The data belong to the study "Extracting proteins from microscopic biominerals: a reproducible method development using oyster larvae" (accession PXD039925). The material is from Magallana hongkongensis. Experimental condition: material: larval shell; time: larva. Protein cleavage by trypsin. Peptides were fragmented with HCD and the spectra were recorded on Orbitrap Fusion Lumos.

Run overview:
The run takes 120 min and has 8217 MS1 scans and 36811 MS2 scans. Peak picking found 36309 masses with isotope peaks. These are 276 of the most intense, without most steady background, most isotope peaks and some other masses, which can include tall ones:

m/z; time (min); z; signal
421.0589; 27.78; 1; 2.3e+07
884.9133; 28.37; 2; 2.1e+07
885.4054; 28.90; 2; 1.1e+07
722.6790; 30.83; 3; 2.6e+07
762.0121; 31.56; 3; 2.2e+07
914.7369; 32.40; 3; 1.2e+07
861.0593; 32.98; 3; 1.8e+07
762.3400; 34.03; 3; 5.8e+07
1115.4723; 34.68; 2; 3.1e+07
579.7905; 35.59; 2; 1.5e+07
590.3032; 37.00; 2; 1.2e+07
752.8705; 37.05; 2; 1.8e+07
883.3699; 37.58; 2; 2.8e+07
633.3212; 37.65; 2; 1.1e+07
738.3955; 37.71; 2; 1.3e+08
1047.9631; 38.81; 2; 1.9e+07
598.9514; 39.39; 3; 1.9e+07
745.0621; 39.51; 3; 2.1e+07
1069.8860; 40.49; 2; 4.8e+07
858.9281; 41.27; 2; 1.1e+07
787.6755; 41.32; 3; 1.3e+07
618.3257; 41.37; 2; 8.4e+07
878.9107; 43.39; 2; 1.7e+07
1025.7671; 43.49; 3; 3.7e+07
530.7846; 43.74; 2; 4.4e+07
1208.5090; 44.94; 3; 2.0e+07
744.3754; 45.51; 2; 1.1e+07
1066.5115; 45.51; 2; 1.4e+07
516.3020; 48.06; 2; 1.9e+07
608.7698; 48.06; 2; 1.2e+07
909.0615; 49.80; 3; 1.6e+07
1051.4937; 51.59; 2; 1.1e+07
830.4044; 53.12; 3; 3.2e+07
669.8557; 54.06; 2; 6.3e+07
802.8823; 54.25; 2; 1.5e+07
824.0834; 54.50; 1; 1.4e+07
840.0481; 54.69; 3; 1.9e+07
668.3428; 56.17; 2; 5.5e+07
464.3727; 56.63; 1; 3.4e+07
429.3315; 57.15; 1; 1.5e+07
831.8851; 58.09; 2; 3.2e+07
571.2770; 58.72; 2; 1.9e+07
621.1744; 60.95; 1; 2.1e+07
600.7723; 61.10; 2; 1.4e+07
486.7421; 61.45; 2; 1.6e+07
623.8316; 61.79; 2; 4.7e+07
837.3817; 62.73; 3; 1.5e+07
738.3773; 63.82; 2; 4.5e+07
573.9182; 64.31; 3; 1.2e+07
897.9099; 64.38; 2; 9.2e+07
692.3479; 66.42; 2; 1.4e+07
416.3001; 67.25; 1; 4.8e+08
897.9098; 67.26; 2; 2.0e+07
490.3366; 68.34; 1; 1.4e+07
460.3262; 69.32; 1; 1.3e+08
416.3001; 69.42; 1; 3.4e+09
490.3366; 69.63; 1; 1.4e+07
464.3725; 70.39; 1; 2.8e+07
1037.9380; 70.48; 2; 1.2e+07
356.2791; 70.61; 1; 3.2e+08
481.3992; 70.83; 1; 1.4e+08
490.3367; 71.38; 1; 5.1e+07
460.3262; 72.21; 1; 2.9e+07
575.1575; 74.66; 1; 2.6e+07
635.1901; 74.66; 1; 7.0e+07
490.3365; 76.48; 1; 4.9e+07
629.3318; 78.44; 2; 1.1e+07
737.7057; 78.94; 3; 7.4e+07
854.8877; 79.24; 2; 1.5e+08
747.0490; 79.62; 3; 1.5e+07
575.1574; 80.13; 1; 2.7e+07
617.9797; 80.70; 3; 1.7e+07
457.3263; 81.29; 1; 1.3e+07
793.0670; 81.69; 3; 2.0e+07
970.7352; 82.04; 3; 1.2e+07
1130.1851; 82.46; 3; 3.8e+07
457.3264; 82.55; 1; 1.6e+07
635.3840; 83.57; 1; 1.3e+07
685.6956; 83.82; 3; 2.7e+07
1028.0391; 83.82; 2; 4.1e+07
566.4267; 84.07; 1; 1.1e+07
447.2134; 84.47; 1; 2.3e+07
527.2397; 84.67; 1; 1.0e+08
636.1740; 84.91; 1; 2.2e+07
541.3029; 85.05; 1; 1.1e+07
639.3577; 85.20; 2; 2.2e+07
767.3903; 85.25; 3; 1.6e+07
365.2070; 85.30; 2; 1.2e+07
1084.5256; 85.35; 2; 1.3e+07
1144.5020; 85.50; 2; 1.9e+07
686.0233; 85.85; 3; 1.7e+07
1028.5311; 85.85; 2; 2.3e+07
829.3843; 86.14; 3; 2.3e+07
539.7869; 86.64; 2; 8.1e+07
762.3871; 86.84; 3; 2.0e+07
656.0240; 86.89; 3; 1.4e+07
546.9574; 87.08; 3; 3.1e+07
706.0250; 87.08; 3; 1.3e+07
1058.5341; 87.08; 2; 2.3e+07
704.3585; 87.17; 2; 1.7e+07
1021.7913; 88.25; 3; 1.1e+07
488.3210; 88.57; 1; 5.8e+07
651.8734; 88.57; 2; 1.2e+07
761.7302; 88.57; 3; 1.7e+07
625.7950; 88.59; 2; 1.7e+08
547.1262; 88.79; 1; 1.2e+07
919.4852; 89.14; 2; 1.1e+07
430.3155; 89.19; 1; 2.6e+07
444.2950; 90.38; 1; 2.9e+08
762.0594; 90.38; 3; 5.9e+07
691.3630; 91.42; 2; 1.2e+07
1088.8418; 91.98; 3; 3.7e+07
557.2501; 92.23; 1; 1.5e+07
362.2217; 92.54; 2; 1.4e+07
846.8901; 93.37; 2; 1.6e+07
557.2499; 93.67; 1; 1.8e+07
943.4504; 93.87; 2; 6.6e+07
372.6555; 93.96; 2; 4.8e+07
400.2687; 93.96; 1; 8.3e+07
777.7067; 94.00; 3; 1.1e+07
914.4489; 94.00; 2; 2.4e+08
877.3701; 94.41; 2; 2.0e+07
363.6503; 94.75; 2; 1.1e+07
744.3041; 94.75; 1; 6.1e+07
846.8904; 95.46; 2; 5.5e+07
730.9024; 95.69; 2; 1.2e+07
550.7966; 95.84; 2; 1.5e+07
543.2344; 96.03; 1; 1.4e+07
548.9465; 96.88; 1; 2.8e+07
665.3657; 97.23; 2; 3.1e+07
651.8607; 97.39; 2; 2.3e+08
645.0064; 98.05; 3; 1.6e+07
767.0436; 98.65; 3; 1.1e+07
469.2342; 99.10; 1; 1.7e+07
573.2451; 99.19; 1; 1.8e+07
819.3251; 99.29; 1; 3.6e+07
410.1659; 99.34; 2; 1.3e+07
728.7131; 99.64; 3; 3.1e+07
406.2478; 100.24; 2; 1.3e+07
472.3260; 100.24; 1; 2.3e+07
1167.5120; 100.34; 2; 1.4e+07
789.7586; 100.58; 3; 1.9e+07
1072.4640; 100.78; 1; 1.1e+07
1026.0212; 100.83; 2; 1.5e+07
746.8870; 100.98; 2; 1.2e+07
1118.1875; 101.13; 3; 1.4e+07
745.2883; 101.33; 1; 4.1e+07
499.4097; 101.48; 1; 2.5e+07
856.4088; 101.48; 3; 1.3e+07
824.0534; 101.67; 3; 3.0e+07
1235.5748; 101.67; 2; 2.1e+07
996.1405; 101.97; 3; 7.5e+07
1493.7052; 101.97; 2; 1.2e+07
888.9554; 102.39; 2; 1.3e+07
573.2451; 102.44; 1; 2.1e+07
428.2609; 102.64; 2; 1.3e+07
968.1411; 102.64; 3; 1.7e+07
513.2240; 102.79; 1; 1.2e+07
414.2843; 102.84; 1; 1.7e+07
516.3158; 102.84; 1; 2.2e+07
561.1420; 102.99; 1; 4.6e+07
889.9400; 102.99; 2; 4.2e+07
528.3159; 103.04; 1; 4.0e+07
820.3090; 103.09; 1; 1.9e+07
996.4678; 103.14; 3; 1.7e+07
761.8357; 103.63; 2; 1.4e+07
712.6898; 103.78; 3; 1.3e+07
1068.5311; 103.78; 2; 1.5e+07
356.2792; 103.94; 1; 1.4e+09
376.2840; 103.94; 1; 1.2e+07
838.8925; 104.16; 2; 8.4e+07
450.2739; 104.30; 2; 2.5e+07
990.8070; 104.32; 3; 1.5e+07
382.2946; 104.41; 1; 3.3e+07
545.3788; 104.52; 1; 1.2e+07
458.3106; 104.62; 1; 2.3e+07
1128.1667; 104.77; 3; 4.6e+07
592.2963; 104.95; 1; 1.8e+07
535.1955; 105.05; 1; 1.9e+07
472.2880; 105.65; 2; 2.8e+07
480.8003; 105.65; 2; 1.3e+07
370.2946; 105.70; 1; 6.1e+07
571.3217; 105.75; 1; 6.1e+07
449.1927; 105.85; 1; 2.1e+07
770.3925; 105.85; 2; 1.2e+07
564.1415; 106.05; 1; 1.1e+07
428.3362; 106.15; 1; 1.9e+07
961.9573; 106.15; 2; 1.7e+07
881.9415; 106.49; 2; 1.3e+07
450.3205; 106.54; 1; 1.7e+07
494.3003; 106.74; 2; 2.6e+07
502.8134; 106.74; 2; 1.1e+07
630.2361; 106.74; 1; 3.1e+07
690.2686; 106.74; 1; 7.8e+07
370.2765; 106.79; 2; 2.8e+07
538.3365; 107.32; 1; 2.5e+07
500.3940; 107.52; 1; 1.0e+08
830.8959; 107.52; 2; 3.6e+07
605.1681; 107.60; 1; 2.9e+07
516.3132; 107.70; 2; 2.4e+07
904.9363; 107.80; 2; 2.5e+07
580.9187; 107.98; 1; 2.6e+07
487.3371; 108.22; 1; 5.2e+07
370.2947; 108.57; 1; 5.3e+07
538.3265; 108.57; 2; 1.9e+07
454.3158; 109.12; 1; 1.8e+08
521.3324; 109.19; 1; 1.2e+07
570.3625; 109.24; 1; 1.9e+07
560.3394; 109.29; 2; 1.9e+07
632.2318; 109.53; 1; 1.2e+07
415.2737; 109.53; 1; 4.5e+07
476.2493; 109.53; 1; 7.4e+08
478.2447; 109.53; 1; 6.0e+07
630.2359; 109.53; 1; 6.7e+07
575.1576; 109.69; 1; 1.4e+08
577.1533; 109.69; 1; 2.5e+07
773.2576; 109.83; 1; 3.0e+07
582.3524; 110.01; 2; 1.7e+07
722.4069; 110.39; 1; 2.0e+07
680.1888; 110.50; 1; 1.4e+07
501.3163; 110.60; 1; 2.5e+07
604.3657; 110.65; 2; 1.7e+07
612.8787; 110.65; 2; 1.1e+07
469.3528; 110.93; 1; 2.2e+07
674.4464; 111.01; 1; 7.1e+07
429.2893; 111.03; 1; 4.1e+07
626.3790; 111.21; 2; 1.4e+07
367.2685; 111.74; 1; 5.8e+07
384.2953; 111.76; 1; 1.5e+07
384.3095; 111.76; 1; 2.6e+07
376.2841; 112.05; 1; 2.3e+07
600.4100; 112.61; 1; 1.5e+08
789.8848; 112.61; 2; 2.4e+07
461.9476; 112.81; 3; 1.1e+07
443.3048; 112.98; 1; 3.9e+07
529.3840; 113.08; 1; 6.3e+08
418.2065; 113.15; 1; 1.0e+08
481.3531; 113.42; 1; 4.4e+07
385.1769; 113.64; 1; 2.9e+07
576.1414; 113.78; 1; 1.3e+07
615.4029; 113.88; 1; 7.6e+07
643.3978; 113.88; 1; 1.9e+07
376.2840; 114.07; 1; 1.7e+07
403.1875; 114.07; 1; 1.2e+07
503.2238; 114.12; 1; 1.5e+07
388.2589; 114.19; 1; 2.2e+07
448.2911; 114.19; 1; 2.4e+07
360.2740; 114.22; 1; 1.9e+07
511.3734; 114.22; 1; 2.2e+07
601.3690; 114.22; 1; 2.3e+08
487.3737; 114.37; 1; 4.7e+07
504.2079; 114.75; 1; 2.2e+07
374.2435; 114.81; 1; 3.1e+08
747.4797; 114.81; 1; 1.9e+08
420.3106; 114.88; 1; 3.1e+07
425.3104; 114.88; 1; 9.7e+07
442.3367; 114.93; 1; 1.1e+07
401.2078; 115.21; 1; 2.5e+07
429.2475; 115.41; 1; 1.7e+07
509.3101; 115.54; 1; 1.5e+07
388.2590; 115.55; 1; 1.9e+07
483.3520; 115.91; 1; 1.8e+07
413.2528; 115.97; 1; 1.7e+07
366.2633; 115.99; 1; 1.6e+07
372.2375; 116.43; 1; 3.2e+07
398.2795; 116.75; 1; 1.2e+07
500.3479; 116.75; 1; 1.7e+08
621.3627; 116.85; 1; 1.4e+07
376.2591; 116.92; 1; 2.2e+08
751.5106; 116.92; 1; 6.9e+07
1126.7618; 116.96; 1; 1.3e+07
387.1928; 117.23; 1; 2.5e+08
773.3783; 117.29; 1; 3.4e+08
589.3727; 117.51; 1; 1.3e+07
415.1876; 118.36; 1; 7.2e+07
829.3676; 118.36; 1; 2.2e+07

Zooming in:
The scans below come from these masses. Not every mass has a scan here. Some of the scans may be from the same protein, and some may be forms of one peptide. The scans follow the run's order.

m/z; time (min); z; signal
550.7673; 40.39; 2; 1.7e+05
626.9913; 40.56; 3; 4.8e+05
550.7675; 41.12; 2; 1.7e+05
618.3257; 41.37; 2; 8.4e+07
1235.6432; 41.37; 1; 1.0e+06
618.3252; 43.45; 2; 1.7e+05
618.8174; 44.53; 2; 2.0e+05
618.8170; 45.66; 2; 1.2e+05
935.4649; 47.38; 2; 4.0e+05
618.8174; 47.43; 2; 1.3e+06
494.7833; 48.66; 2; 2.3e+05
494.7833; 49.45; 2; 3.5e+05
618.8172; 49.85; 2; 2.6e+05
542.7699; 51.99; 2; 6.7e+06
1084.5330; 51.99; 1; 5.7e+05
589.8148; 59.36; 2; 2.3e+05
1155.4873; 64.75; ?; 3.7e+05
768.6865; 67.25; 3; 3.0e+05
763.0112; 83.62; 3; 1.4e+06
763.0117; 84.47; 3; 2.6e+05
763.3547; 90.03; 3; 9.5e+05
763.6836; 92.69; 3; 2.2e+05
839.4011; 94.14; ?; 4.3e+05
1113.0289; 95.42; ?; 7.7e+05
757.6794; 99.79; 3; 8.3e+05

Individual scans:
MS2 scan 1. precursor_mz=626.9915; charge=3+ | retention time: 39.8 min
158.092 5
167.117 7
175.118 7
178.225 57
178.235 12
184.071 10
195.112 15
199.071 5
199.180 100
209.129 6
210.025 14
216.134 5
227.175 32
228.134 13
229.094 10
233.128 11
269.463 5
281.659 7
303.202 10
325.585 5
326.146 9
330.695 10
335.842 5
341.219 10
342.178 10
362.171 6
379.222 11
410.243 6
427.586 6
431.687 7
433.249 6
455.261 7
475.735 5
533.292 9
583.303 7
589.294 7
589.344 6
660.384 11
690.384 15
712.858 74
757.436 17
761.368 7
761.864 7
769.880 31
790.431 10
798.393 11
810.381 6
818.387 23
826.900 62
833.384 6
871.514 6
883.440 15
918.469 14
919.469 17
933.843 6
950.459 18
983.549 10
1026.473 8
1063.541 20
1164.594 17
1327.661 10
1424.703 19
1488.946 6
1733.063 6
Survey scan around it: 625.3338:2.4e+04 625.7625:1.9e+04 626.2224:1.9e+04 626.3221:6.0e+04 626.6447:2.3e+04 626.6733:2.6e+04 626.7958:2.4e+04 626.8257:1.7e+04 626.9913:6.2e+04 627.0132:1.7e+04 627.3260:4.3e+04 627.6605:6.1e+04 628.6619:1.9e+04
Suggested sequence: LLNNPYTLC[Carbamidomethyl]KETEGVK
Match probability: 99%
Other possibilities: -
Explained peaks:
a2 199.180
b2 227.175
LN internal 228.134
NN internal 229.094
y3 303.202
NNP internal 326.146
b3 341.219
LNN internal 342.178
PYT internal 362.171
b4 455.261
y8++ 475.735
y5 533.292
y15+++ 589.294
y12++ 712.858
y13-NH3++ 761.368
y13-NH3++ M+1 761.864
y13++ 769.880
y7 790.431
y14-NH3++ 818.387
y14++ 826.900
y15++ 883.440
y8 950.459
y9 1063.541
y10 1164.594
y11 1327.661
y12 1424.703

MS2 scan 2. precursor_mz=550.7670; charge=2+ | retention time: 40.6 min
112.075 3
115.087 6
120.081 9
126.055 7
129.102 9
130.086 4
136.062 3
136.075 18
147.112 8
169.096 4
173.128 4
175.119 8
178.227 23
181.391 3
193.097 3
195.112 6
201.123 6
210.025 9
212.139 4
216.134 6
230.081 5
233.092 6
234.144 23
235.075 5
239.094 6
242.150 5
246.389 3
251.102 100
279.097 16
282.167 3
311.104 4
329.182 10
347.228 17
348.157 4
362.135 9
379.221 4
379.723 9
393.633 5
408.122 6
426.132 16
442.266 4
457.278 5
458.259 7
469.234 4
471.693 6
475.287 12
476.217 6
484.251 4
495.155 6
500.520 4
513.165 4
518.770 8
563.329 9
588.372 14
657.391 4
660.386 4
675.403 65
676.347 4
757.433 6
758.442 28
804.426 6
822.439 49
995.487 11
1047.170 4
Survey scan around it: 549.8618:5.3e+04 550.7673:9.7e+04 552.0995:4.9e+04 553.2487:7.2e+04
Suggested sequence: DYM[Oxidation]SLQLSK
Match probability: 99%
Other possibilities: -
Explained peaks:
y1-H2O 129.102
y1-NH3 130.086
immonium Y 136.075
y1 147.112
SL-CO internal 173.128
SL internal 201.123
y2-H2O 216.134
y2 234.144
M[Oxidation]S internal 235.075
LQ internal 242.150
a2 251.102
b2 279.097
YM[Oxidation] internal 311.104
SLQ internal 329.182
y3 347.228
M[Oxidation]SL internal 348.157
b3-CH4SO 362.135
b3-H2O 408.122
b3 426.132
SLQL internal 442.266
y4-H2O 457.278
y4-NH3 458.259
y4 475.287
M[Oxidation]SLQ internal 476.217
y8-H2O++ 484.251
b4-H2O 495.155
b4 513.165
precursor-CH4SO++ 518.770
y5 588.372
y6-H2O 657.391
y6 675.403
y7-CH4SO 758.442
y7-H2O 804.426
y7 822.439

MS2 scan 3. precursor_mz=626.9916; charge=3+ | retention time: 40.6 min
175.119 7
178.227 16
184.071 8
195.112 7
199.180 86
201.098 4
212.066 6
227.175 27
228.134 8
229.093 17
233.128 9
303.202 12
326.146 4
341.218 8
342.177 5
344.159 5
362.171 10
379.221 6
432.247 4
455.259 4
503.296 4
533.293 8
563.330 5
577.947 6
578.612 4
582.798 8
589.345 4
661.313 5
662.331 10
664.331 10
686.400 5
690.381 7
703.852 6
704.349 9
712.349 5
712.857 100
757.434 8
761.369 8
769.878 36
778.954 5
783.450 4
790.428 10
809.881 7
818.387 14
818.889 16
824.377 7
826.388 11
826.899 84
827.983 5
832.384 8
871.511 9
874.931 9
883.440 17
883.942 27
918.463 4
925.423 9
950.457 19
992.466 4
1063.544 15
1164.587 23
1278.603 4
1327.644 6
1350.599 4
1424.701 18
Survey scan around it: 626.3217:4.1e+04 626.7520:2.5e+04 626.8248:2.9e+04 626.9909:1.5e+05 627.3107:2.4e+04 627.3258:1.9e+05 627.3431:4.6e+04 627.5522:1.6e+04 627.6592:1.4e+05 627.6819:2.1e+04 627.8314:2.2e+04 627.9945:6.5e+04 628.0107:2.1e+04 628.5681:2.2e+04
Same precursor as scan 1. Shared peaks include scan 1's y9, y10, y11, y12, y12++, y13++, y14++ and y15++.
Suggested sequence: LLNNPYTLC[Carbamidomethyl]KETEGVK
Match probability: 99%
Other possibilities: -
Explained peaks:
a2 199.180
NN-CO internal 201.098
b2 227.175
LN internal 228.134
NN internal 229.093
y3 303.202
NNP internal 326.146
b3 341.218
LNN internal 342.177
PYT-H2O internal 344.159
PYT internal 362.171
y4 432.247
b4 455.259
y5 533.293
y10++ 582.798
y6 662.331
y11++ 664.331
y12-H2O++ 703.852
y12-NH3++ 704.349
y12++ 712.857
y13-NH3++ 761.369
y13++ 769.878
y7 790.428
y14-NH3++ 818.387
y14-NH3++ M+1 818.889
y14++ 826.899
y15-NH3++ 874.931
y15++ 883.440
y15++ M+1 883.942
y8 950.457
y9 1063.544
y10 1164.587
y11 1327.644
y12 1424.701

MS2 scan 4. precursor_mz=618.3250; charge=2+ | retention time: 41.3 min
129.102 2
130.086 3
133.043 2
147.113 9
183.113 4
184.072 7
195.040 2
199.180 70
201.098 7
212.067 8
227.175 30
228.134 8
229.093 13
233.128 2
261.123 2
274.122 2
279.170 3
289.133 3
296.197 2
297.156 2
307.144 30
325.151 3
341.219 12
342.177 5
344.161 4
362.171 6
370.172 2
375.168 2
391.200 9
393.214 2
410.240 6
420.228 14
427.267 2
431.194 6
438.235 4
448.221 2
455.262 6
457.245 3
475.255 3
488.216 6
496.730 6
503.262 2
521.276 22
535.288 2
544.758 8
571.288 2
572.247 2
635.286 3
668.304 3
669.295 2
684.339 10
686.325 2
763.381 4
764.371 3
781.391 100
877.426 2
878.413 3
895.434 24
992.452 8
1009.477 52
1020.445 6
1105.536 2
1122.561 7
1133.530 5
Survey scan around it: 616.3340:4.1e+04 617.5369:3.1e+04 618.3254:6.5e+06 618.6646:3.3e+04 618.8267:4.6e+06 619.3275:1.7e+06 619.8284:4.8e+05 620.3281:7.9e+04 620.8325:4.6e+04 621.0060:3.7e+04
Compared with scan 1, the neutral mass is about 643.32 Da lighter. The peaks in common include scan 1's b2, b3 and b4. Moved by the same mass: that scan's y7 to 147.113 (y1 here), y8 to 307.144 (y2 here), y9 to 420.228 (y3 here), y10 to 521.276 (y4 here), y11 to 684.339 (y5 here).
Suggested sequence: LLNNPYTLC[Carbamidomethyl]K
Match probability: 99%
Other possibilities: -
Explained peaks:
y1-H2O 129.102
y1-NH3 130.086
immonium C(cam) 133.043
y1 147.113
a2 199.180
NN-CO internal 201.098
b2 227.175
LN internal 228.134
NN internal 229.093
PY-CO internal 233.128
PY internal 261.123
LC[Carbamidomethyl] internal 274.122
y2-H2O 289.133
y2 307.144
b3 341.219
LNN internal 342.177
PYT-H2O internal 344.161
PYT internal 362.171
NPY internal 375.168
y6++ 391.200
y3 420.228
a4 427.267
b4-NH3 438.235
y7++ 448.221
b4 455.262
PYTL internal 475.255
y8-NH3++ 496.730
y4-H2O 503.262
y4 521.276
b5-NH3 535.288
PYTLC[Carbamidomethyl] internal 635.286
y5 684.339
y6-H2O 763.381
y6-NH3 764.371
y6 781.391
y7-H2O 877.426
y7-NH3 878.413
y7 895.434
y8-NH3 992.452
y8 1009.477
y9-NH3 1105.536
y9 1122.561

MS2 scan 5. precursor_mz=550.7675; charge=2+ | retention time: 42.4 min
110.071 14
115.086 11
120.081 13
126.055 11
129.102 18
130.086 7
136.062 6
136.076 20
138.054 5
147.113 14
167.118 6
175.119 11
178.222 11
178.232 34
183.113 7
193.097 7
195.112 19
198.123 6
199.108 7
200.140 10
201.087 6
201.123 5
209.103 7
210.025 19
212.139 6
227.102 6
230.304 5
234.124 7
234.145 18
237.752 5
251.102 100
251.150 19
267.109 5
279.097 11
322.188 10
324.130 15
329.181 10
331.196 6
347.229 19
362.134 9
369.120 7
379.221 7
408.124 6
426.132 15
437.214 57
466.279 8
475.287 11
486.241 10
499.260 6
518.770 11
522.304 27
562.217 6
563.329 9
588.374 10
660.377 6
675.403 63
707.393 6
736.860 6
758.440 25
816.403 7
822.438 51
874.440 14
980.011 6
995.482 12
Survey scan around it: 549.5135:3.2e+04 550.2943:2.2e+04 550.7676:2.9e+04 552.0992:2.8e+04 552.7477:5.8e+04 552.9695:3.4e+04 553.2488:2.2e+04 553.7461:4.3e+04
The same precursor as scan 2, but 2 min later. Shared peaks include scan 2's b3, y1, y2, y3, y4, y5, y6 and y7.
Suggested sequence: DYM[Oxidation]SLQLSK
Match probability: 99%
Other possibilities: -
Explained peaks:
y1-H2O 129.102
y1-NH3 130.086
immonium Y 136.076
y1 147.113
y2 234.145
a2 251.102
b2 279.097
SLQ internal 329.181
y3 347.229
b3-CH4SO 362.134
b3-H2O 408.124
b3 426.132
y4 475.287
precursor-CH4SO++ 518.770
y5 588.374
y6 675.403
y7-CH4SO 758.440
y7 822.438

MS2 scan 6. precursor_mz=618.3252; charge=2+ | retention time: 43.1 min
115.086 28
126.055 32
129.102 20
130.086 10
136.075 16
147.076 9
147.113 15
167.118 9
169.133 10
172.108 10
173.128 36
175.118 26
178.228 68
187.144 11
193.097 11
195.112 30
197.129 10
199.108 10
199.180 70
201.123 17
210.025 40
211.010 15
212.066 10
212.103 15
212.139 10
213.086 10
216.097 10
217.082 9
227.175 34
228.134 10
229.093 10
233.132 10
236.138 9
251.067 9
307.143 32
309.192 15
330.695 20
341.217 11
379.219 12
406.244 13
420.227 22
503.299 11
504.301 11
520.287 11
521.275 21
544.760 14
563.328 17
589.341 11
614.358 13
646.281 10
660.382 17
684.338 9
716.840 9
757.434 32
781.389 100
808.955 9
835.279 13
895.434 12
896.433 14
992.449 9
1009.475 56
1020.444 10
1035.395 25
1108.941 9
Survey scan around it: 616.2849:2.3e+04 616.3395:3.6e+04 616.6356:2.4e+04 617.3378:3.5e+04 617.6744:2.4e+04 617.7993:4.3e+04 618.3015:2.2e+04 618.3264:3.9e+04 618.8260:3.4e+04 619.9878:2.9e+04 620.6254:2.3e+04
Same precursor as scan 4, but 2 min later. Shared peaks include scan 4's y1, y2, y3, y4, y5, y6, y7 and y8.
Suggested sequence: LLNNPYTLC[Carbamidomethyl]K
Match probability: 99%
Other possibilities: -
Explained peaks:
y1-H2O 129.102
y1-NH3 130.086
immonium Y 136.075
y1 147.113
a2 199.180
b2 227.175
y2 307.143
b3 341.217
y3 420.227
y4 521.275
y5 684.338
y6 781.389
y7 895.434
y8-NH3 992.449
y8 1009.475

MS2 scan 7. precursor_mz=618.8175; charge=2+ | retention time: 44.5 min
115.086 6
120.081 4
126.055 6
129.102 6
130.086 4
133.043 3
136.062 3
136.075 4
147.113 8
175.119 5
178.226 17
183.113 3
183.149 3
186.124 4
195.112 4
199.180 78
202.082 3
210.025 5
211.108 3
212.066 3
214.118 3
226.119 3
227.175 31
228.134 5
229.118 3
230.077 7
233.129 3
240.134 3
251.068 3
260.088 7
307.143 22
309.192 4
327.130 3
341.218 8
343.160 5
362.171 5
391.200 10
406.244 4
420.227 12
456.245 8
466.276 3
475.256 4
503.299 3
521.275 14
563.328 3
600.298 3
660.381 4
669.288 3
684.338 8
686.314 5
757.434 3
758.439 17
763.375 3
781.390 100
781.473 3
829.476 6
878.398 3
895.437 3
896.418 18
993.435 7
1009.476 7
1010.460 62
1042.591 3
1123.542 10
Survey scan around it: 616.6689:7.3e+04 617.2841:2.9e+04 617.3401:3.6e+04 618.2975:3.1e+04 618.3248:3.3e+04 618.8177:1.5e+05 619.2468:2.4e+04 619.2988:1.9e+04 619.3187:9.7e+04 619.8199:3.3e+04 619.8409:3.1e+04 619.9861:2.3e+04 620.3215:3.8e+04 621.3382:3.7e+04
Against scan 6, the neutral mass is about 0.98 Da heavier. Shared peaks include that scan's b2, b3, y1, y2, y3, y4, y5 and y6. Moved by the same mass: that scan's y7 to 896.418, y8 to 1010.460.
Suggested sequence: LLNN[Deamidated]PYTLC[Carbamidomethyl]K
Match probability: 98%
Other possibilities: -
Explained peaks:
y1-H2O 129.102
y1-NH3 130.086
immonium C(cam) 133.043
immonium Y 136.075
y1 147.113
a2 199.180
NN[Deamidated]-CO internal 202.082
b2 227.175
LN internal 228.134
NN[Deamidated] internal 230.077
y2 307.143
NN[Deamidated]P internal 327.130
b3 341.218
LNN[Deamidated] internal 343.160
PYT internal 362.171
y6++ 391.200
y3 420.227
b4 456.245
PYTL internal 475.256
y4 521.275
y5 684.338
y6-H2O 763.375
y6 781.390
y7-H2O 878.398
y7 896.418
y8-NH3 993.435
y8 1010.460
y9 1123.542

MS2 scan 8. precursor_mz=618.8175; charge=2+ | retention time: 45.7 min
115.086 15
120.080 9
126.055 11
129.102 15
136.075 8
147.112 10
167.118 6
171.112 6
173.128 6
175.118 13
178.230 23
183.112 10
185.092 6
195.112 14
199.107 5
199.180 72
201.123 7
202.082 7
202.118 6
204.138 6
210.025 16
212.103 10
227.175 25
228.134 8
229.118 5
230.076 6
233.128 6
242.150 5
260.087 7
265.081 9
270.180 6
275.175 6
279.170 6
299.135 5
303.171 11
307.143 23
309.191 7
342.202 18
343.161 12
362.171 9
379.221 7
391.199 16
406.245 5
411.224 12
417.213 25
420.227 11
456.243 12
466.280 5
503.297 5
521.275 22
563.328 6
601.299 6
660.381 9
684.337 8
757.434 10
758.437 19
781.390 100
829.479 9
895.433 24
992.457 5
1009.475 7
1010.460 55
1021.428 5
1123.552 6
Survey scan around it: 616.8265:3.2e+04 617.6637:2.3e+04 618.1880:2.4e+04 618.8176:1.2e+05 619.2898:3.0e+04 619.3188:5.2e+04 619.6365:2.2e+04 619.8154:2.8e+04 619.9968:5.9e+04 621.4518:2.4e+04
The same precursor as scan 7. A modification may sit on another residue here, which would move the fragments between the two sites. The peaks in common include that scan's y2, y3, y4, y5, y6, y6++, y8 and y9.
Suggested sequence: LLN[Deamidated]NPYTLC[Carbamidomethyl]K
Match probability: 99%
Other possibilities: -
Explained peaks:
y1-H2O 129.102
immonium Y 136.075
y1 147.112
a2 199.180
LN[Deamidated]-CO internal 201.123
N[Deamidated]N-CO internal 202.082
NP internal 212.103
b2 227.175
LN[Deamidated] internal 229.118
N[Deamidated]N internal 230.076
y2 307.143
b3 342.202
LN[Deamidated]N internal 343.161
PYT internal 362.171
y6++ 391.199
y3 420.227
b4 456.243
y4 521.275
y5 684.337
y6 781.390
y7 895.433
y8-H2O 992.457
y8 1010.460
y9 1123.552

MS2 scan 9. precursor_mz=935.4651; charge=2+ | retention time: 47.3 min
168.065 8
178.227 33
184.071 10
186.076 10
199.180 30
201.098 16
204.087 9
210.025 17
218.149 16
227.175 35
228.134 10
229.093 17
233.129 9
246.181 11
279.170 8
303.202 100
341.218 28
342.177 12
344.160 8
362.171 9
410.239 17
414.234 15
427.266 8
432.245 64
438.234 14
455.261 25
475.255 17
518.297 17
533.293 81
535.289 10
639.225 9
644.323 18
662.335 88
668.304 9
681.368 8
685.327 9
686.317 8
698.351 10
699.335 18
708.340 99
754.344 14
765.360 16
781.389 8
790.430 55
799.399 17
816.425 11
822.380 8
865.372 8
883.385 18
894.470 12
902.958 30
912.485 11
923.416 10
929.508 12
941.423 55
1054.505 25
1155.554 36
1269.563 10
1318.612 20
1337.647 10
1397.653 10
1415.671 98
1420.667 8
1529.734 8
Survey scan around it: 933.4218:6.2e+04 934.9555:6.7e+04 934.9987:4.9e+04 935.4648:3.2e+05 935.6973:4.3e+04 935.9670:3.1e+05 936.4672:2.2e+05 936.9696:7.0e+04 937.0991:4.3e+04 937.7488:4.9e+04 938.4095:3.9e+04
Relative to scan 1, the neutral mass is about 9.04 Da lighter. Recurring here: that scan's b2, b3, b4, y3, y5 and y7. Moved by the same mass: scan 1's y8 to 941.423, y9 to 1054.505, y10 to 1155.554, y11 to 1318.612, y12 to 1415.671.
Suggested sequence: LLNNPYTLC[Trioxidation]KETEGVK
Match probability: 90%
Other possibilities: -
Explained peaks:
a2 199.180
NN-CO internal 201.098
b2 227.175
LN internal 228.134
NN internal 229.093
y2 246.181
y3 303.202
b3 341.218
LNN internal 342.177
PYT-H2O internal 344.160
PYT internal 362.171
y4-H2O 414.234
a4 427.266
y4 432.245
b4-NH3 438.234
b4 455.261
PYTL internal 475.255
y5 533.293
b5-NH3 535.289
y6-H2O 644.323
y6 662.335
b6-NH3 698.351
y12-H2O++ 699.335
y12++ 708.340
PYTLC[Trioxidation]K internal 754.344
y13++ 765.360
y7 790.430
b7-NH3 799.399
b7 816.425
y14++ 822.380
b8-NH3 912.485
y8-H2O 923.416
b8 929.508
y8 941.423
y9 1054.505
y10 1155.554
y11 1318.612
b11 1337.647
y12-H2O 1397.653
y12 1415.671
b12-H2O 1420.667

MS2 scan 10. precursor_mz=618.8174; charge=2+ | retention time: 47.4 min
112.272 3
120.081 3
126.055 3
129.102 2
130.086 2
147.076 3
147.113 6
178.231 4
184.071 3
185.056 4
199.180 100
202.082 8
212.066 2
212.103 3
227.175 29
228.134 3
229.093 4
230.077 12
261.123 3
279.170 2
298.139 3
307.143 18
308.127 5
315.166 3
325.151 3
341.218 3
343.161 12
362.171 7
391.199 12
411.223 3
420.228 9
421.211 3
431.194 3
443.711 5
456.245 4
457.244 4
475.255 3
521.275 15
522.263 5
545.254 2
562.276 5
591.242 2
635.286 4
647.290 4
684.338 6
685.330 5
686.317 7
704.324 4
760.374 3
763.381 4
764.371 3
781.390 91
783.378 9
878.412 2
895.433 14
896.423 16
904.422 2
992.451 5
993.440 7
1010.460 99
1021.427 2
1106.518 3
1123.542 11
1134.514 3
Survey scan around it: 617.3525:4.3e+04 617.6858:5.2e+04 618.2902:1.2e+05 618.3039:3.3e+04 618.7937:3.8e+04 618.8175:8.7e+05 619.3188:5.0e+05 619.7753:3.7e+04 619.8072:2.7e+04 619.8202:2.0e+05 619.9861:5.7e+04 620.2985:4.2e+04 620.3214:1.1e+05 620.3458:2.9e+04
Same precursor as scan 7, but 3 min later. Recurring here: scan 7's y3, y4, y5, y6, y6++, y7, y8 and y9.
Suggested sequence: LLNN[Deamidated]PYTLC[Carbamidomethyl]K
Match probability: 90%
Other possibilities: LLN[Deamidated]NPYTLC[Carbamidomethyl]K [5%]
Explained peaks (best match):
y1-H2O 129.102
y1-NH3 130.086
y1 147.113
a2 199.180
NN[Deamidated]-CO internal 202.082
b2 227.175
LN internal 228.134
NN[Deamidated] internal 230.077
PY internal 261.123
y2 307.143
b3 341.218
LNN[Deamidated] internal 343.161
PYT internal 362.171
y6++ 391.199
y3 420.228
b4 456.245
PYTL internal 475.255
y4 521.275
y9++ 562.276
PYTLC[Carbamidomethyl] internal 635.286
y5 684.338
y6-H2O 763.381
y6-NH3 764.371
y6 781.390
y7-H2O 878.412
y7 896.423
y8-H2O 992.451
y8-NH3 993.440
y8 1010.460
y9-NH3 1106.518
y9 1123.542

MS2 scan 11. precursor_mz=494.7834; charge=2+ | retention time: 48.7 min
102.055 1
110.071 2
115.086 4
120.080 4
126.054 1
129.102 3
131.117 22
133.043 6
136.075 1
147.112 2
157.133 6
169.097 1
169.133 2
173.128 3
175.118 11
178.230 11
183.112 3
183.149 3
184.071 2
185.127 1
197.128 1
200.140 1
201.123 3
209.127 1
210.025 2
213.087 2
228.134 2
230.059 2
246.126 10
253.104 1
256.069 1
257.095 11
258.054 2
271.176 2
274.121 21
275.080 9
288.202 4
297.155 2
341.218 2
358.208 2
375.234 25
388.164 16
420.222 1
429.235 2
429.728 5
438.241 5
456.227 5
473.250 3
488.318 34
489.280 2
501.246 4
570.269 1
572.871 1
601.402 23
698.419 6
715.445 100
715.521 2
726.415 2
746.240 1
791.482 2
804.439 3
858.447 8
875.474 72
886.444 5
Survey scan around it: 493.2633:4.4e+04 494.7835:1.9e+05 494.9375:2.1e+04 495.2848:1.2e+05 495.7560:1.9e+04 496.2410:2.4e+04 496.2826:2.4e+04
Suggested sequence: IC[Carbamidomethyl]NLLSIR
Match probability: 99%
Other possibilities: -
Explained peaks:
immonium C(cam) 133.043
LS-CO internal 173.128
y1 175.118
LS-H2O internal 183.112
NL-CO internal 200.140
LS internal 201.123
NL internal 228.134
a2 246.126
y2-NH3 271.176
b2 274.121
C[Carbamidomethyl]N internal 275.080
y2 288.202
NLL internal 341.218
y3-NH3 358.208
y3 375.234
b3 388.164
y7-H2O++ 429.235
y7-NH3++ 429.728
y7++ 438.241
a4 473.250
y4 488.318
b4 501.246
y5 601.402
y6-NH3 698.419
y6 715.445
y7-NH3 858.447
y7 875.474

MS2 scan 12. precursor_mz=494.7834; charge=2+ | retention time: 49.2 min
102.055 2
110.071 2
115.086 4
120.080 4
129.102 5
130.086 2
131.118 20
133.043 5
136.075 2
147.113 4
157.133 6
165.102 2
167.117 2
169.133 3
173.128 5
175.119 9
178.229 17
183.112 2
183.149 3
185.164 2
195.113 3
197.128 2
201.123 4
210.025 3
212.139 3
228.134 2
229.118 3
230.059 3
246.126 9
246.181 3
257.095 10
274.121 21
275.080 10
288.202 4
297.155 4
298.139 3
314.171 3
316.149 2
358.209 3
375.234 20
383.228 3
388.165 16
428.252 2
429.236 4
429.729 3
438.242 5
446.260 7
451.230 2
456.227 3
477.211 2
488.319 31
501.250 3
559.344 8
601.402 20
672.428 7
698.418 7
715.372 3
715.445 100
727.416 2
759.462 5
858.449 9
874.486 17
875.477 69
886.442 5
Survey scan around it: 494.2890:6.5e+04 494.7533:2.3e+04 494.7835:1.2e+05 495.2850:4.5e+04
Same precursor as scan 11. The peaks in common include scan 11's y1, y2, y3, y4, y5, y6, y7 and y7++.
Suggested sequence: IC[Carbamidomethyl]NLLSIR
Match probability: 99%
Other possibilities: -
Explained peaks:
immonium C(cam) 133.043
LS-CO internal 173.128
y1 175.119
LS-H2O internal 183.112
LS internal 201.123
NL internal 228.134
a2 246.126
b2 274.121
C[Carbamidomethyl]N internal 275.080
y2 288.202
y3-NH3 358.209
y3 375.234
b3 388.165
NLLS internal 428.252
y7-H2O++ 429.236
y7-NH3++ 429.729
y7++ 438.242
y4 488.319
b4 501.250
y5 601.402
y6-NH3 698.418
y6 715.445
y7-NH3 858.449
y7 875.477

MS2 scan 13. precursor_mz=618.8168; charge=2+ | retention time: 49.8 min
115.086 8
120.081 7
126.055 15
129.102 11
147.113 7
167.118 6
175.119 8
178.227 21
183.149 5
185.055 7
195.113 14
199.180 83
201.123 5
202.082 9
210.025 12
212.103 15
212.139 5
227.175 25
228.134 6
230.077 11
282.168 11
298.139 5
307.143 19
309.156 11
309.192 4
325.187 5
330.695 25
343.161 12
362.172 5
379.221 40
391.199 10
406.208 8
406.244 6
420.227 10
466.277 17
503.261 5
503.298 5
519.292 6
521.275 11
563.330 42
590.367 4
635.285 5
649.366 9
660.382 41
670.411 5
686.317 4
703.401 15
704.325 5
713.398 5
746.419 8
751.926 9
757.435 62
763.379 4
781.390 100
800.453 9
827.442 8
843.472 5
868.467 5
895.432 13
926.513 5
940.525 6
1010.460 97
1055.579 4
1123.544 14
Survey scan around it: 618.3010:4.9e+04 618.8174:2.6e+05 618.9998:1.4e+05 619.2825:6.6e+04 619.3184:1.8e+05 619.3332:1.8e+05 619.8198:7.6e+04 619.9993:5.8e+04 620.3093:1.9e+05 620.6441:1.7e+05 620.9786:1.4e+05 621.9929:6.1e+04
The same precursor as scan 10, but 2 min later. A modification may sit on another residue here, which would move the fragments between the two sites. Shared peaks include scan 10's y1, y2, y3, y4, y6, y6++, y8 and y9.
Suggested sequence: LLN[Deamidated]NPYTLC[Carbamidomethyl]K
Match probability: 98%
Other possibilities: -
Explained peaks:
y1-H2O 129.102
y1 147.113
a2 199.180
N[Deamidated]N-CO internal 202.082
NP internal 212.103
b2 227.175
N[Deamidated]N internal 230.077
y2 307.143
LN[Deamidated]N internal 343.161
PYT internal 362.172
y6++ 391.199
y3 420.227
y4-H2O 503.261
y4 521.275
PYTLC[Carbamidomethyl] internal 635.285
y6-H2O 763.379
y6 781.390
y7 895.432
y8 1010.460
y9 1123.544

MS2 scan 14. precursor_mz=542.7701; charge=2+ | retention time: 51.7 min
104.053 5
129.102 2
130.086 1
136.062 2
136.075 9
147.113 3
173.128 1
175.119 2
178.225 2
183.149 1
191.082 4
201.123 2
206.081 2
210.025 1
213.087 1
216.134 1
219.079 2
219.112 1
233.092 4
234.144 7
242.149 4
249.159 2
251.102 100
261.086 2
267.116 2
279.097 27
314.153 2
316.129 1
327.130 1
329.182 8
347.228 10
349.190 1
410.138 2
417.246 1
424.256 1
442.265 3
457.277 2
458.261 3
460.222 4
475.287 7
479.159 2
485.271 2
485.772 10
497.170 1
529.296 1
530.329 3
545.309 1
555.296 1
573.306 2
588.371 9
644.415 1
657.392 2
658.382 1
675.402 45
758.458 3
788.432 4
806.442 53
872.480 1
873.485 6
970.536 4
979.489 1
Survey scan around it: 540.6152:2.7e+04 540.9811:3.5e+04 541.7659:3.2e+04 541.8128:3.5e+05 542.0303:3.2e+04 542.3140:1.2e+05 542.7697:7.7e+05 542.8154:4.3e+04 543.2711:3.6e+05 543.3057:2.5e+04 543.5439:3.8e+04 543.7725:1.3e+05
Relative to scan 2, the neutral mass is about 15.99 Da lighter. Shared peaks include scan 2's b2, y1, y2, y3, y4, y5 and y6. Shifted by that mass: that scan's b3 to 410.138, b4 to 497.170, y7 to 806.442.
Suggested sequence: DYMSLQLSK
Match probability: 99%
Other possibilities: -
Explained peaks:
immonium M 104.053
y1-H2O 129.102
y1-NH3 130.086
immonium Y 136.075
y1 147.113
SL-CO internal 173.128
SL internal 201.123
y2-H2O 216.134
MS internal 219.079
y2 234.144
LQ internal 242.149
a2 251.102
b2-H2O 261.086
b2 279.097
SLQ internal 329.182
y3 347.228
b3 410.138
SLQL internal 442.265
y4-H2O 457.277
y4-NH3 458.261
MSLQ internal 460.222
y4 475.287
b4-H2O 479.159
b4 497.170
y5 588.371
y6-H2O 657.392
y6-NH3 658.382
y6 675.402
y7-H2O 788.432
y7 806.442

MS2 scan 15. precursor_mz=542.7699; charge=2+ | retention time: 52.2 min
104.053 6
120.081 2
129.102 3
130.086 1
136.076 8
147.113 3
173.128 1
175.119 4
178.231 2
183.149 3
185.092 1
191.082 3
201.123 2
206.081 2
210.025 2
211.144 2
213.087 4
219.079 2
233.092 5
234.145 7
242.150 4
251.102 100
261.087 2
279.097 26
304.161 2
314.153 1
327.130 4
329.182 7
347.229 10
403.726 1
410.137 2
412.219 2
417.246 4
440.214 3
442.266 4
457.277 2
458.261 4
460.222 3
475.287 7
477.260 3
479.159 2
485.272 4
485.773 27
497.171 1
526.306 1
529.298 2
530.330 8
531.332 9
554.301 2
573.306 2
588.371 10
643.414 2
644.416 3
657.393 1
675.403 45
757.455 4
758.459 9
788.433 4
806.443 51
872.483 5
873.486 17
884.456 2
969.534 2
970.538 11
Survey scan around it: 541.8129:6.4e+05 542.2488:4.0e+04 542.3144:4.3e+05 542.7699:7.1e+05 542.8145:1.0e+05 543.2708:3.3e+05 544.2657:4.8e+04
The same precursor as scan 14 and at about the same time. Shared peaks include scan 14's b4, y1, y2, y3, y4, y5, y6 and y7.
Suggested sequence: DYMSLQLSK
Match probability: 99%
Other possibilities: -
Explained peaks:
immonium M 104.053
y1-H2O 129.102
y1-NH3 130.086
immonium Y 136.076
y1 147.113
SL-CO internal 173.128
SL internal 201.123
MS internal 219.079
y2 234.145
LQ internal 242.150
a2 251.102
b2-H2O 261.087
b2 279.097
SLQ internal 329.182
y3 347.229
y7++ 403.726
b3 410.137
SLQL internal 442.266
y4-H2O 457.277
y4-NH3 458.261
MSLQ internal 460.222
y4 475.287
b4-H2O 479.159
b4 497.171
y5 588.371
y6-H2O 657.393
y6 675.403
y7-H2O 788.433
y7 806.443

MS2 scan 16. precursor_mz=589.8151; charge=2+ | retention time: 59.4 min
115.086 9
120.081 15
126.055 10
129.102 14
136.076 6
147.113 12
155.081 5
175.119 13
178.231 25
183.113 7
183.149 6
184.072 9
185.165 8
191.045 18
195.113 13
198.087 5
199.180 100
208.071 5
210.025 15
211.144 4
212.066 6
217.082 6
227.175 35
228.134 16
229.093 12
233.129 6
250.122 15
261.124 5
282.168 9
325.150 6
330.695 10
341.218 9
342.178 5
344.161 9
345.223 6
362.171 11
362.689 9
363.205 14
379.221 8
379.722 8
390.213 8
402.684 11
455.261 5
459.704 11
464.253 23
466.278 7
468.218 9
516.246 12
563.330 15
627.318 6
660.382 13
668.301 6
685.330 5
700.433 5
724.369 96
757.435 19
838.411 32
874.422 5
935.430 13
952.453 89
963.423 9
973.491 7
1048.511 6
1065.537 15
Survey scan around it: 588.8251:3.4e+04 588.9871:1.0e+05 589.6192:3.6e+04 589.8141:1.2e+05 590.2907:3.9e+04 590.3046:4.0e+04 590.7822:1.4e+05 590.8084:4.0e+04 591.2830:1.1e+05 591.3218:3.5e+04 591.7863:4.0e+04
Relative to scan 4, the neutral mass is about 57.02 Da lighter. The peaks in common include scan 4's b2, b3, b4 and y1. Shifted by that mass: that scan's y2 to 250.122, y3 to 363.205, y4 to 464.253, y5 to 627.318, y6 to 724.369.
Suggested sequence: LLNNPYTLCK
Match probability: 99%
Other possibilities: -
Explained peaks:
y1-H2O 129.102
immonium Y 136.076
y1 147.113
a2 199.180
b2 227.175
LN internal 228.134
NN internal 229.093
PY-CO internal 233.129
y2 250.122
PY internal 261.124
b3 341.218
LNN internal 342.178
PYT-H2O internal 344.161
PYT internal 362.171
y6++ 362.689
y3 363.205
b4 455.261
y4 464.253
y8-NH3++ 468.218
y5 627.318
y6 724.369
y7 838.411
y8-NH3 935.430
y8 952.453
y9-NH3 1048.511
y9 1065.537

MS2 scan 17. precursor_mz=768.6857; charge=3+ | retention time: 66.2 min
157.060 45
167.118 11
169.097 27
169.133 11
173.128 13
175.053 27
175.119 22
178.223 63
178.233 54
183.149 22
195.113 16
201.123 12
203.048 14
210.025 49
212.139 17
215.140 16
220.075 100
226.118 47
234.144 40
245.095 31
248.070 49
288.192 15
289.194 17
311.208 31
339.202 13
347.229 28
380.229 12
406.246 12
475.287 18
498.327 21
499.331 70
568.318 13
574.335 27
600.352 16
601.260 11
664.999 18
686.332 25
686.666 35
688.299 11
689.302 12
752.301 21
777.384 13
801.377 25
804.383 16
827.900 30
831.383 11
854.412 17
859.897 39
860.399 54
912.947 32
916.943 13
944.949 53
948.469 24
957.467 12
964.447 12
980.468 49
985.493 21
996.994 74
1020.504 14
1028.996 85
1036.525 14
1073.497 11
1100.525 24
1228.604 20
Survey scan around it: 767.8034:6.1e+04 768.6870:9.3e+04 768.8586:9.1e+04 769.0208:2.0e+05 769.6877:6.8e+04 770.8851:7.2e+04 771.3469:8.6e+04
Compared with scan 5, this peptide measures about 1203.51 Da heavier. Shared peaks include that scan's y2, y3 and y4.
Suggested sequence: C[Carbamidomethyl]SPAGIGC[Carbamidomethyl]C[Carbamidomethyl]LKDYM[Oxidation]SLQLSK
Match probability: 99%
Other possibilities: -
Explained peaks:
a2 220.075
PAG internal 226.118
y2 234.144
b2 248.070
PAGI internal 339.202
y3 347.229
y4 475.287
y18+++ 686.332
y18+++ M+1 686.666
y14-CH4SO++ 827.900
y13++ 831.383
y14++ 859.897
y14++ M+1 860.399
y16-CH4SO++ 912.947
y16++ 944.949
y17-CH4SO++ 948.469
y17++ 980.468
y8 985.493
y18-CH4SO++ 996.994
y18++ 1028.996
y9-CH4SO 1036.525
y9 1100.525

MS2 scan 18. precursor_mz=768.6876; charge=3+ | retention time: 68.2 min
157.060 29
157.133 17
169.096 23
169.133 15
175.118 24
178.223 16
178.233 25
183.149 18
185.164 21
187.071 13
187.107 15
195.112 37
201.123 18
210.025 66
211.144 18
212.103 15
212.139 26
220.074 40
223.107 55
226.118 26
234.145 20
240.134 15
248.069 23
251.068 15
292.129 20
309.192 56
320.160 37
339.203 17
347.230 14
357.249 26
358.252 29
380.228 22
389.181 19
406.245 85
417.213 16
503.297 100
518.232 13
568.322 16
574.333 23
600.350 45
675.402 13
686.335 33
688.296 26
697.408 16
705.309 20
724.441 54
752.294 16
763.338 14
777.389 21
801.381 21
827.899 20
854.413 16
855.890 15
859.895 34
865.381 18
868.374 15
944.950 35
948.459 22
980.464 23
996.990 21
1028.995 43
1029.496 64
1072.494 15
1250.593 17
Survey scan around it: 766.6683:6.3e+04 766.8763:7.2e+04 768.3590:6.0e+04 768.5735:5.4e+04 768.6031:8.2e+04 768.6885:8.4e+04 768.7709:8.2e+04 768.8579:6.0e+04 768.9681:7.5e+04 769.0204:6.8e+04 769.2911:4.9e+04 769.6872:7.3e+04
Same precursor as scan 17, but 2 min later. Recurring here: scan 17's b2, y2, y3, y14++, y16++, y17++, y18++ and y18+++.
Suggested sequence: C[Carbamidomethyl]SPAGIGC[Carbamidomethyl]C[Carbamidomethyl]LKDYM[Oxidation]SLQLSK
Match probability: 90%
Other possibilities: -
Explained peaks:
a2 220.074
y2 234.145
b2 248.069
y3 347.230
y6 675.402
y18+++ 686.335
y14-CH4SO++ 827.899
y14++ 859.895
y16++ 944.950
y17++ 980.464
y18-CH4SO++ 996.990
y18++ 1028.995
y18++ M+1 1029.496

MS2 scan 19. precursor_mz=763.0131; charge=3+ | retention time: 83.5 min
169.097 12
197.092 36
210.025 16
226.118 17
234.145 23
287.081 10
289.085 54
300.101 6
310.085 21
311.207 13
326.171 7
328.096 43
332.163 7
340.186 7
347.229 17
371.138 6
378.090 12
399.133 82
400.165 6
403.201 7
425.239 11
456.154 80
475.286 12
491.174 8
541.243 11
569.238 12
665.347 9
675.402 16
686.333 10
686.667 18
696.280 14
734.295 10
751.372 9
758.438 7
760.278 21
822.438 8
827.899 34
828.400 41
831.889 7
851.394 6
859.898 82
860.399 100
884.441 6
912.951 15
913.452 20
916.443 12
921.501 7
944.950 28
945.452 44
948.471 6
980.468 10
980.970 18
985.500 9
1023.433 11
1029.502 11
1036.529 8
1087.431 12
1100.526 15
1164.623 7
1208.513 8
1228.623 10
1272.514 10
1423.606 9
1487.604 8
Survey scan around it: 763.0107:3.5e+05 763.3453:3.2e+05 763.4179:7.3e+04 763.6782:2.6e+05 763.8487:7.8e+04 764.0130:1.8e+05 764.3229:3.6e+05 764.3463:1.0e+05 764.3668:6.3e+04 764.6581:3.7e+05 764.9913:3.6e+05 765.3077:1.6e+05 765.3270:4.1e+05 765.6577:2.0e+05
Against scan 17, this peptide measures about 17.02 Da lighter. The peaks in common include that scan's y3, y4, y8, y9, y14++, y16++, y17++ and y18+++.
Suggested sequence: C[Pyro-carbamidomethyl]SPAGIGC[Carbamidomethyl]C[Carbamidomethyl]LKDYM[Oxidation]SLQLSK
Match probability: 70%
Other possibilities: -
Explained peaks:
PA internal 169.097
PAG internal 226.118
y2 234.145
a3 300.101
b3-H2O 310.085
b3 328.096
y3 347.229
a4 371.138
GC[Carbamidomethyl]C[Carbamidomethyl] internal 378.090
b4 399.133
b5 456.154
y4 475.286
IGC[Carbamidomethyl]C[Carbamidomethyl] internal 491.174
a6 541.243
b6 569.238
y6 675.402
y18+++ 686.333
y18+++ M+1 686.667
y12++ 751.372
y7-CH4SO 758.438
y7 822.438
y14-CH4SO++ 827.899
y14-CH4SO++ M+1 828.400
y14++ 859.898
y14++ M+1 860.399
y15-CH4SO++ 884.441
y16-CH4SO++ 912.951
y16-CH4SO++ M+1 913.452
y15++ 916.443
y8-CH4SO 921.501
y16++ 944.950
y16++ M+1 945.452
y17-CH4SO++ 948.471
y17++ 980.468
y17++ M+1 980.970
y8 985.500
y9-CH4SO 1036.529
y9 1100.526
y10-CH4SO 1164.623
y10 1228.623

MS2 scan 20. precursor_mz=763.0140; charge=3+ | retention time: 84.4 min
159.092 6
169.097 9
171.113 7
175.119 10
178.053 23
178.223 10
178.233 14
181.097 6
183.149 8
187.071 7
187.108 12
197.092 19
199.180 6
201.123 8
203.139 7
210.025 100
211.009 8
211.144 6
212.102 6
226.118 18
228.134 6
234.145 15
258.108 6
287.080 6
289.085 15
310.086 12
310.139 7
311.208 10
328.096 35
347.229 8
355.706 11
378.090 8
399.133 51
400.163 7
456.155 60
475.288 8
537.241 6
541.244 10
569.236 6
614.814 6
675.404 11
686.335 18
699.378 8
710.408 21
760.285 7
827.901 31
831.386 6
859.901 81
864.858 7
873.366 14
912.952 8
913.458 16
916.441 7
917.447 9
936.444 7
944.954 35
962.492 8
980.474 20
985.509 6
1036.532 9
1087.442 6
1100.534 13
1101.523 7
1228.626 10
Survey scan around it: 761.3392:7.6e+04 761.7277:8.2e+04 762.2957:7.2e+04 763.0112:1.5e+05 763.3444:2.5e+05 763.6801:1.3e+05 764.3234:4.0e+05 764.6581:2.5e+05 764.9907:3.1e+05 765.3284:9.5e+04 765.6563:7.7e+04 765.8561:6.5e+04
Compared with scan 17, this peptide measures about 17.02 Da lighter. Shared peaks include that scan's y4, y8, y9, y13++, y14++, y16++, y17++ and y18+++.
Suggested sequence: C[Pyro-carbamidomethyl]SPAGIGC[Carbamidomethyl]C[Carbamidomethyl]LKDYM[Oxidation]SLQLSK
Match probability: 70%
Other possibilities: -
Explained peaks:
PA internal 169.097
GI internal 171.113
SL internal 201.123
PAG internal 226.118
GIG internal 228.134
y2 234.145
b3-H2O 310.086
b3 328.096
y3 347.229
GC[Carbamidomethyl]C[Carbamidomethyl] internal 378.090
b4 399.133
b5 456.155
y4 475.288
a6 541.244
b6 569.236
y10++ 614.814
y6 675.404
y18+++ 686.335
y14-CH4SO++ 827.901
y13++ 831.386
y14++ 859.901
y16-CH4SO++ 912.952
y16-CH4SO++ M+1 913.458
y15++ 916.441
y16-NH3++ 936.444
y16++ 944.954
y17++ 980.474
y8 985.509
y9-CH4SO 1036.532
y9 1100.534
y10 1228.626

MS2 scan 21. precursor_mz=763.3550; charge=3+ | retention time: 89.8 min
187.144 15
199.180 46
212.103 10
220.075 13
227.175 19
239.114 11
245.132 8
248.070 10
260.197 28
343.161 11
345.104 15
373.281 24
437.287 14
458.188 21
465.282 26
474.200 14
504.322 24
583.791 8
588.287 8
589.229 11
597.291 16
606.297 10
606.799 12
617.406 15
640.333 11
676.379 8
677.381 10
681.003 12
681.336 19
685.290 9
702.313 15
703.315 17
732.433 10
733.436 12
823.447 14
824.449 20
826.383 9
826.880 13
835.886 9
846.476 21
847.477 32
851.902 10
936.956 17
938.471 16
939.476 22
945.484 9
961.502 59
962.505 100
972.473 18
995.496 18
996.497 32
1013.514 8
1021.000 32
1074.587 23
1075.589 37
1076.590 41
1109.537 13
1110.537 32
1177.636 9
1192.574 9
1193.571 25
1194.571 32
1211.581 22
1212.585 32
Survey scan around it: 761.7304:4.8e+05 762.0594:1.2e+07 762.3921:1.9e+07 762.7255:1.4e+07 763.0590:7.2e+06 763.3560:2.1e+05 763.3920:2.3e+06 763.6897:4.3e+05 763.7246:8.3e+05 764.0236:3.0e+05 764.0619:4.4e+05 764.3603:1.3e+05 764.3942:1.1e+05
Against scan 17, the neutral mass is about 15.99 Da lighter. Shared peaks include scan 17's b2. Shifted by that mass, divided by the ion's charge: that scan's y14++ to 851.902, y16++ to 936.956, y17++ to 972.473, y18++ to 1021.000, y18+++ to 681.003.
Suggested sequence: C[Carbamidomethyl]SPAGIGC[Carbamidomethyl]C[Carbamidomethyl]LKDYMSLQLSK
Match probability: 60%
Other possibilities: -
Explained peaks:
a2 220.075
b2 248.070
y18+++ 681.003
y18+++ M+1 681.336
y14++ 851.902
y16++ 936.956
y17++ 972.473
y18++ 1021.000

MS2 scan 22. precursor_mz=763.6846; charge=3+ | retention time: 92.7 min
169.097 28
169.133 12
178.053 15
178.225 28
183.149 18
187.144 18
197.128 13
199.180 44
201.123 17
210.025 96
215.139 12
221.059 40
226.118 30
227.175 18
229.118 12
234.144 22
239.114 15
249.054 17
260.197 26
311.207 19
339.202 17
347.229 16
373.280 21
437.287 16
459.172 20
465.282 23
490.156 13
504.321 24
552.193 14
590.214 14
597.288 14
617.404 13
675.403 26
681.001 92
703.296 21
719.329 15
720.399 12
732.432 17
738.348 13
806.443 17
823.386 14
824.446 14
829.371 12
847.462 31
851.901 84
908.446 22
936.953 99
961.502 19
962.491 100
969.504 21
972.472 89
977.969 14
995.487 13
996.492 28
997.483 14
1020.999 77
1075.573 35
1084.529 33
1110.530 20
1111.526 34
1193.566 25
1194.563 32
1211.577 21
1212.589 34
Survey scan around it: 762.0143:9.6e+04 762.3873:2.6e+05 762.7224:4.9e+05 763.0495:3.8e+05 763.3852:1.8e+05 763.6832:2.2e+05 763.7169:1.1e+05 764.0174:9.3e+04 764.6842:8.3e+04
Suggested sequence: C[Carbamidomethyl]SPAGIGC[Carbamidomethyl]C[Carbamidomethyl]LKDYMSLQLSK selected as M+1
Match probability: 90%
Other possibilities: -
Explained peaks:
PAG internal 226.118
y2 234.144
PAGI internal 339.202
y3 347.229
y6 675.403
y18+++ 681.001
y7 806.443
y13++ 823.386
y14++ 851.901
y15++ 908.446
y16++ 936.953
y8 969.504
y17++ 972.472
y18++ 1020.999
y9 1084.529

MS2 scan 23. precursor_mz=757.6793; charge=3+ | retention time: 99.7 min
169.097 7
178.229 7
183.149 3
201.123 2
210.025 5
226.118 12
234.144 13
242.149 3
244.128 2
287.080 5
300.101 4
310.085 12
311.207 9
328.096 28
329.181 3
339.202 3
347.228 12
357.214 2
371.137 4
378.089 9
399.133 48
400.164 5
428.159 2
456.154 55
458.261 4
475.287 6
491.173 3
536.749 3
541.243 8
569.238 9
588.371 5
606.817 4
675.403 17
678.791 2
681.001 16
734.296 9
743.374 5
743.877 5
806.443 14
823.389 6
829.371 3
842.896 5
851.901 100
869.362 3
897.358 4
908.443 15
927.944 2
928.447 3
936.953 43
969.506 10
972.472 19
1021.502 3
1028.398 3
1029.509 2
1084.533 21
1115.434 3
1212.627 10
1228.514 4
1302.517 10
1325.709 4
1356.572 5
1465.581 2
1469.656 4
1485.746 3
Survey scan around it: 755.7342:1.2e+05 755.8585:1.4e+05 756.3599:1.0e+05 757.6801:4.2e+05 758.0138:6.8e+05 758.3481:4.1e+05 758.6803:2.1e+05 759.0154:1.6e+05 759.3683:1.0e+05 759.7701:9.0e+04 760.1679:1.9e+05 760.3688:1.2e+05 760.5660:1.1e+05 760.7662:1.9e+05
Compared with scan 17, the neutral mass is about 33.02 Da lighter. Shared peaks include that scan's y2, y3 and y4.
Suggested sequence: C[Pyro-carbamidomethyl]SPAGIGC[Carbamidomethyl]C[Carbamidomethyl]LKDYMSLQLSK
Match probability: 70%
Other possibilities: -
Explained peaks:
PA internal 169.097
SL internal 201.123
PAG internal 226.118
y2 234.144
LQ internal 242.149
KD internal 244.128
a3 300.101
b3-H2O 310.085
b3 328.096
SLQ internal 329.181
PAGI internal 339.202
y3 347.228
LKD internal 357.214
a4 371.137
GC[Carbamidomethyl]C[Carbamidomethyl] internal 378.089
b4 399.133
a5 428.159
b5 456.154
y4-NH3 458.261
y4 475.287
IGC[Carbamidomethyl]C[Carbamidomethyl] internal 491.173
a6 541.243
b6 569.238
y5 588.371
y10++ 606.817
y6 675.403
y18+++ 681.001
y12++ 743.374
y12++ M+1 743.877
y7 806.443
y13++ 823.389
y14-H2O++ 842.896
y14++ 851.901
y15++ 908.443
y16-H2O++ 927.944
y16-NH3++ 928.447
y16++ 936.953
y8 969.506
y17++ 972.472
y9 1084.533
y10 1212.627
b12 1302.517
y11 1325.709
b13 1465.581
y12 1485.746

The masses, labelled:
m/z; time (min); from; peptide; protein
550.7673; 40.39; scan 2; DYM[Oxidation]SLQLSK; Uncharacterized protein (A0A8W8L0A8)
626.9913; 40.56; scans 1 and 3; LLNNPYTLC[Carbamidomethyl]KETEGVK; Uncharacterized protein (A0A8W8L0A8)
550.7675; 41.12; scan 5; DYM[Oxidation]SLQLSK; Uncharacterized protein (A0A8W8L0A8)
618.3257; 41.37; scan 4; LLNNPYTLC[Carbamidomethyl]K; Uncharacterized protein (A0A8W8L0A8)
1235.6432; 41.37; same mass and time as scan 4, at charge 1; LLNNPYTLC[Carbamidomethyl]K; Uncharacterized protein (A0A8W8L0A8)
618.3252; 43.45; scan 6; LLNNPYTLC[Carbamidomethyl]K; Uncharacterized protein (A0A8W8L0A8)
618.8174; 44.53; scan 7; LLNN[Deamidated]PYTLC[Carbamidomethyl]K; Uncharacterized protein (A0A8W8L0A8)
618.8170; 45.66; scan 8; LLN[Deamidated]NPYTLC[Carbamidomethyl]K; Uncharacterized protein (A0A8W8L0A8)
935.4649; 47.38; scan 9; LLNNPYTLC[Trioxidation]KETEGVK; Uncharacterized protein (A0A8W8L0A8)
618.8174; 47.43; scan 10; LLNN[Deamidated]PYTLC[Carbamidomethyl]K (site uncertain); Uncharacterized protein (A0A8W8L0A8)
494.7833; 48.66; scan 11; IC[Carbamidomethyl]NLLSIR; Uncharacterized protein (A0A8W8L0A8)
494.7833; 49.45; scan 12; IC[Carbamidomethyl]NLLSIR; Uncharacterized protein (A0A8W8L0A8)
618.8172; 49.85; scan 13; LLN[Deamidated]NPYTLC[Carbamidomethyl]K; Uncharacterized protein (A0A8W8L0A8)
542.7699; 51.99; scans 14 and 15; DYMSLQLSK; Uncharacterized protein (A0A8W8L0A8)
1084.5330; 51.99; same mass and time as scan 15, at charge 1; DYMSLQLSK; Uncharacterized protein (A0A8W8L0A8)
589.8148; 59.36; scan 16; LLNNPYTLCK; Uncharacterized protein (A0A8W8L0A8)
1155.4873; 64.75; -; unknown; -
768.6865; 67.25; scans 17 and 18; C[Carbamidomethyl]SPAGIGC[Carbamidomethyl]C[Carbamidomethyl]LKDYM[Oxidation]SLQLSK; Uncharacterized protein (A0A8W8L0A8)
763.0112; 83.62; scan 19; C[Pyro-carbamidomethyl]SPAGIGC[Carbamidomethyl]C[Carbamidomethyl]LKDYM[Oxidation]SLQLSK (uncertain); Uncharacterized protein (A0A8W8L0A8), if the peptide is right
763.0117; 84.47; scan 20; C[Pyro-carbamidomethyl]SPAGIGC[Carbamidomethyl]C[Carbamidomethyl]LKDYM[Oxidation]SLQLSK (uncertain); Uncharacterized protein (A0A8W8L0A8), if the peptide is right
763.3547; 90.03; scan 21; C[Carbamidomethyl]SPAGIGC[Carbamidomethyl]C[Carbamidomethyl]LKDYMSLQLSK (uncertain); Uncharacterized protein (A0A8W8L0A8), if the peptide is right
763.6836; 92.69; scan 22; C[Carbamidomethyl]SPAGIGC[Carbamidomethyl]C[Carbamidomethyl]LKDYMSLQLSK selected as M+1; Uncharacterized protein (A0A8W8L0A8)
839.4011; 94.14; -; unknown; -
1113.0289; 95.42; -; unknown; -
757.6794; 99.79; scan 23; C[Pyro-carbamidomethyl]SPAGIGC[Carbamidomethyl]C[Carbamidomethyl]LKDYMSLQLSK (uncertain); Uncharacterized protein (A0A8W8L0A8), if the peptide is right

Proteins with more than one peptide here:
- Scans 1, 2, 3, 4, 5, 6, 7, 8, 9, 10, 11, 12, 13, 14, 15, 16, 17, 18 and 22: 5 peptides of Uncharacterized protein (A0A8W8L0A8, Magallana gigas). These scans cover residues 94-109, 118-125 and 135-154 of its 157 residues. Scans 19, 20, 21 and 23 may belong here too.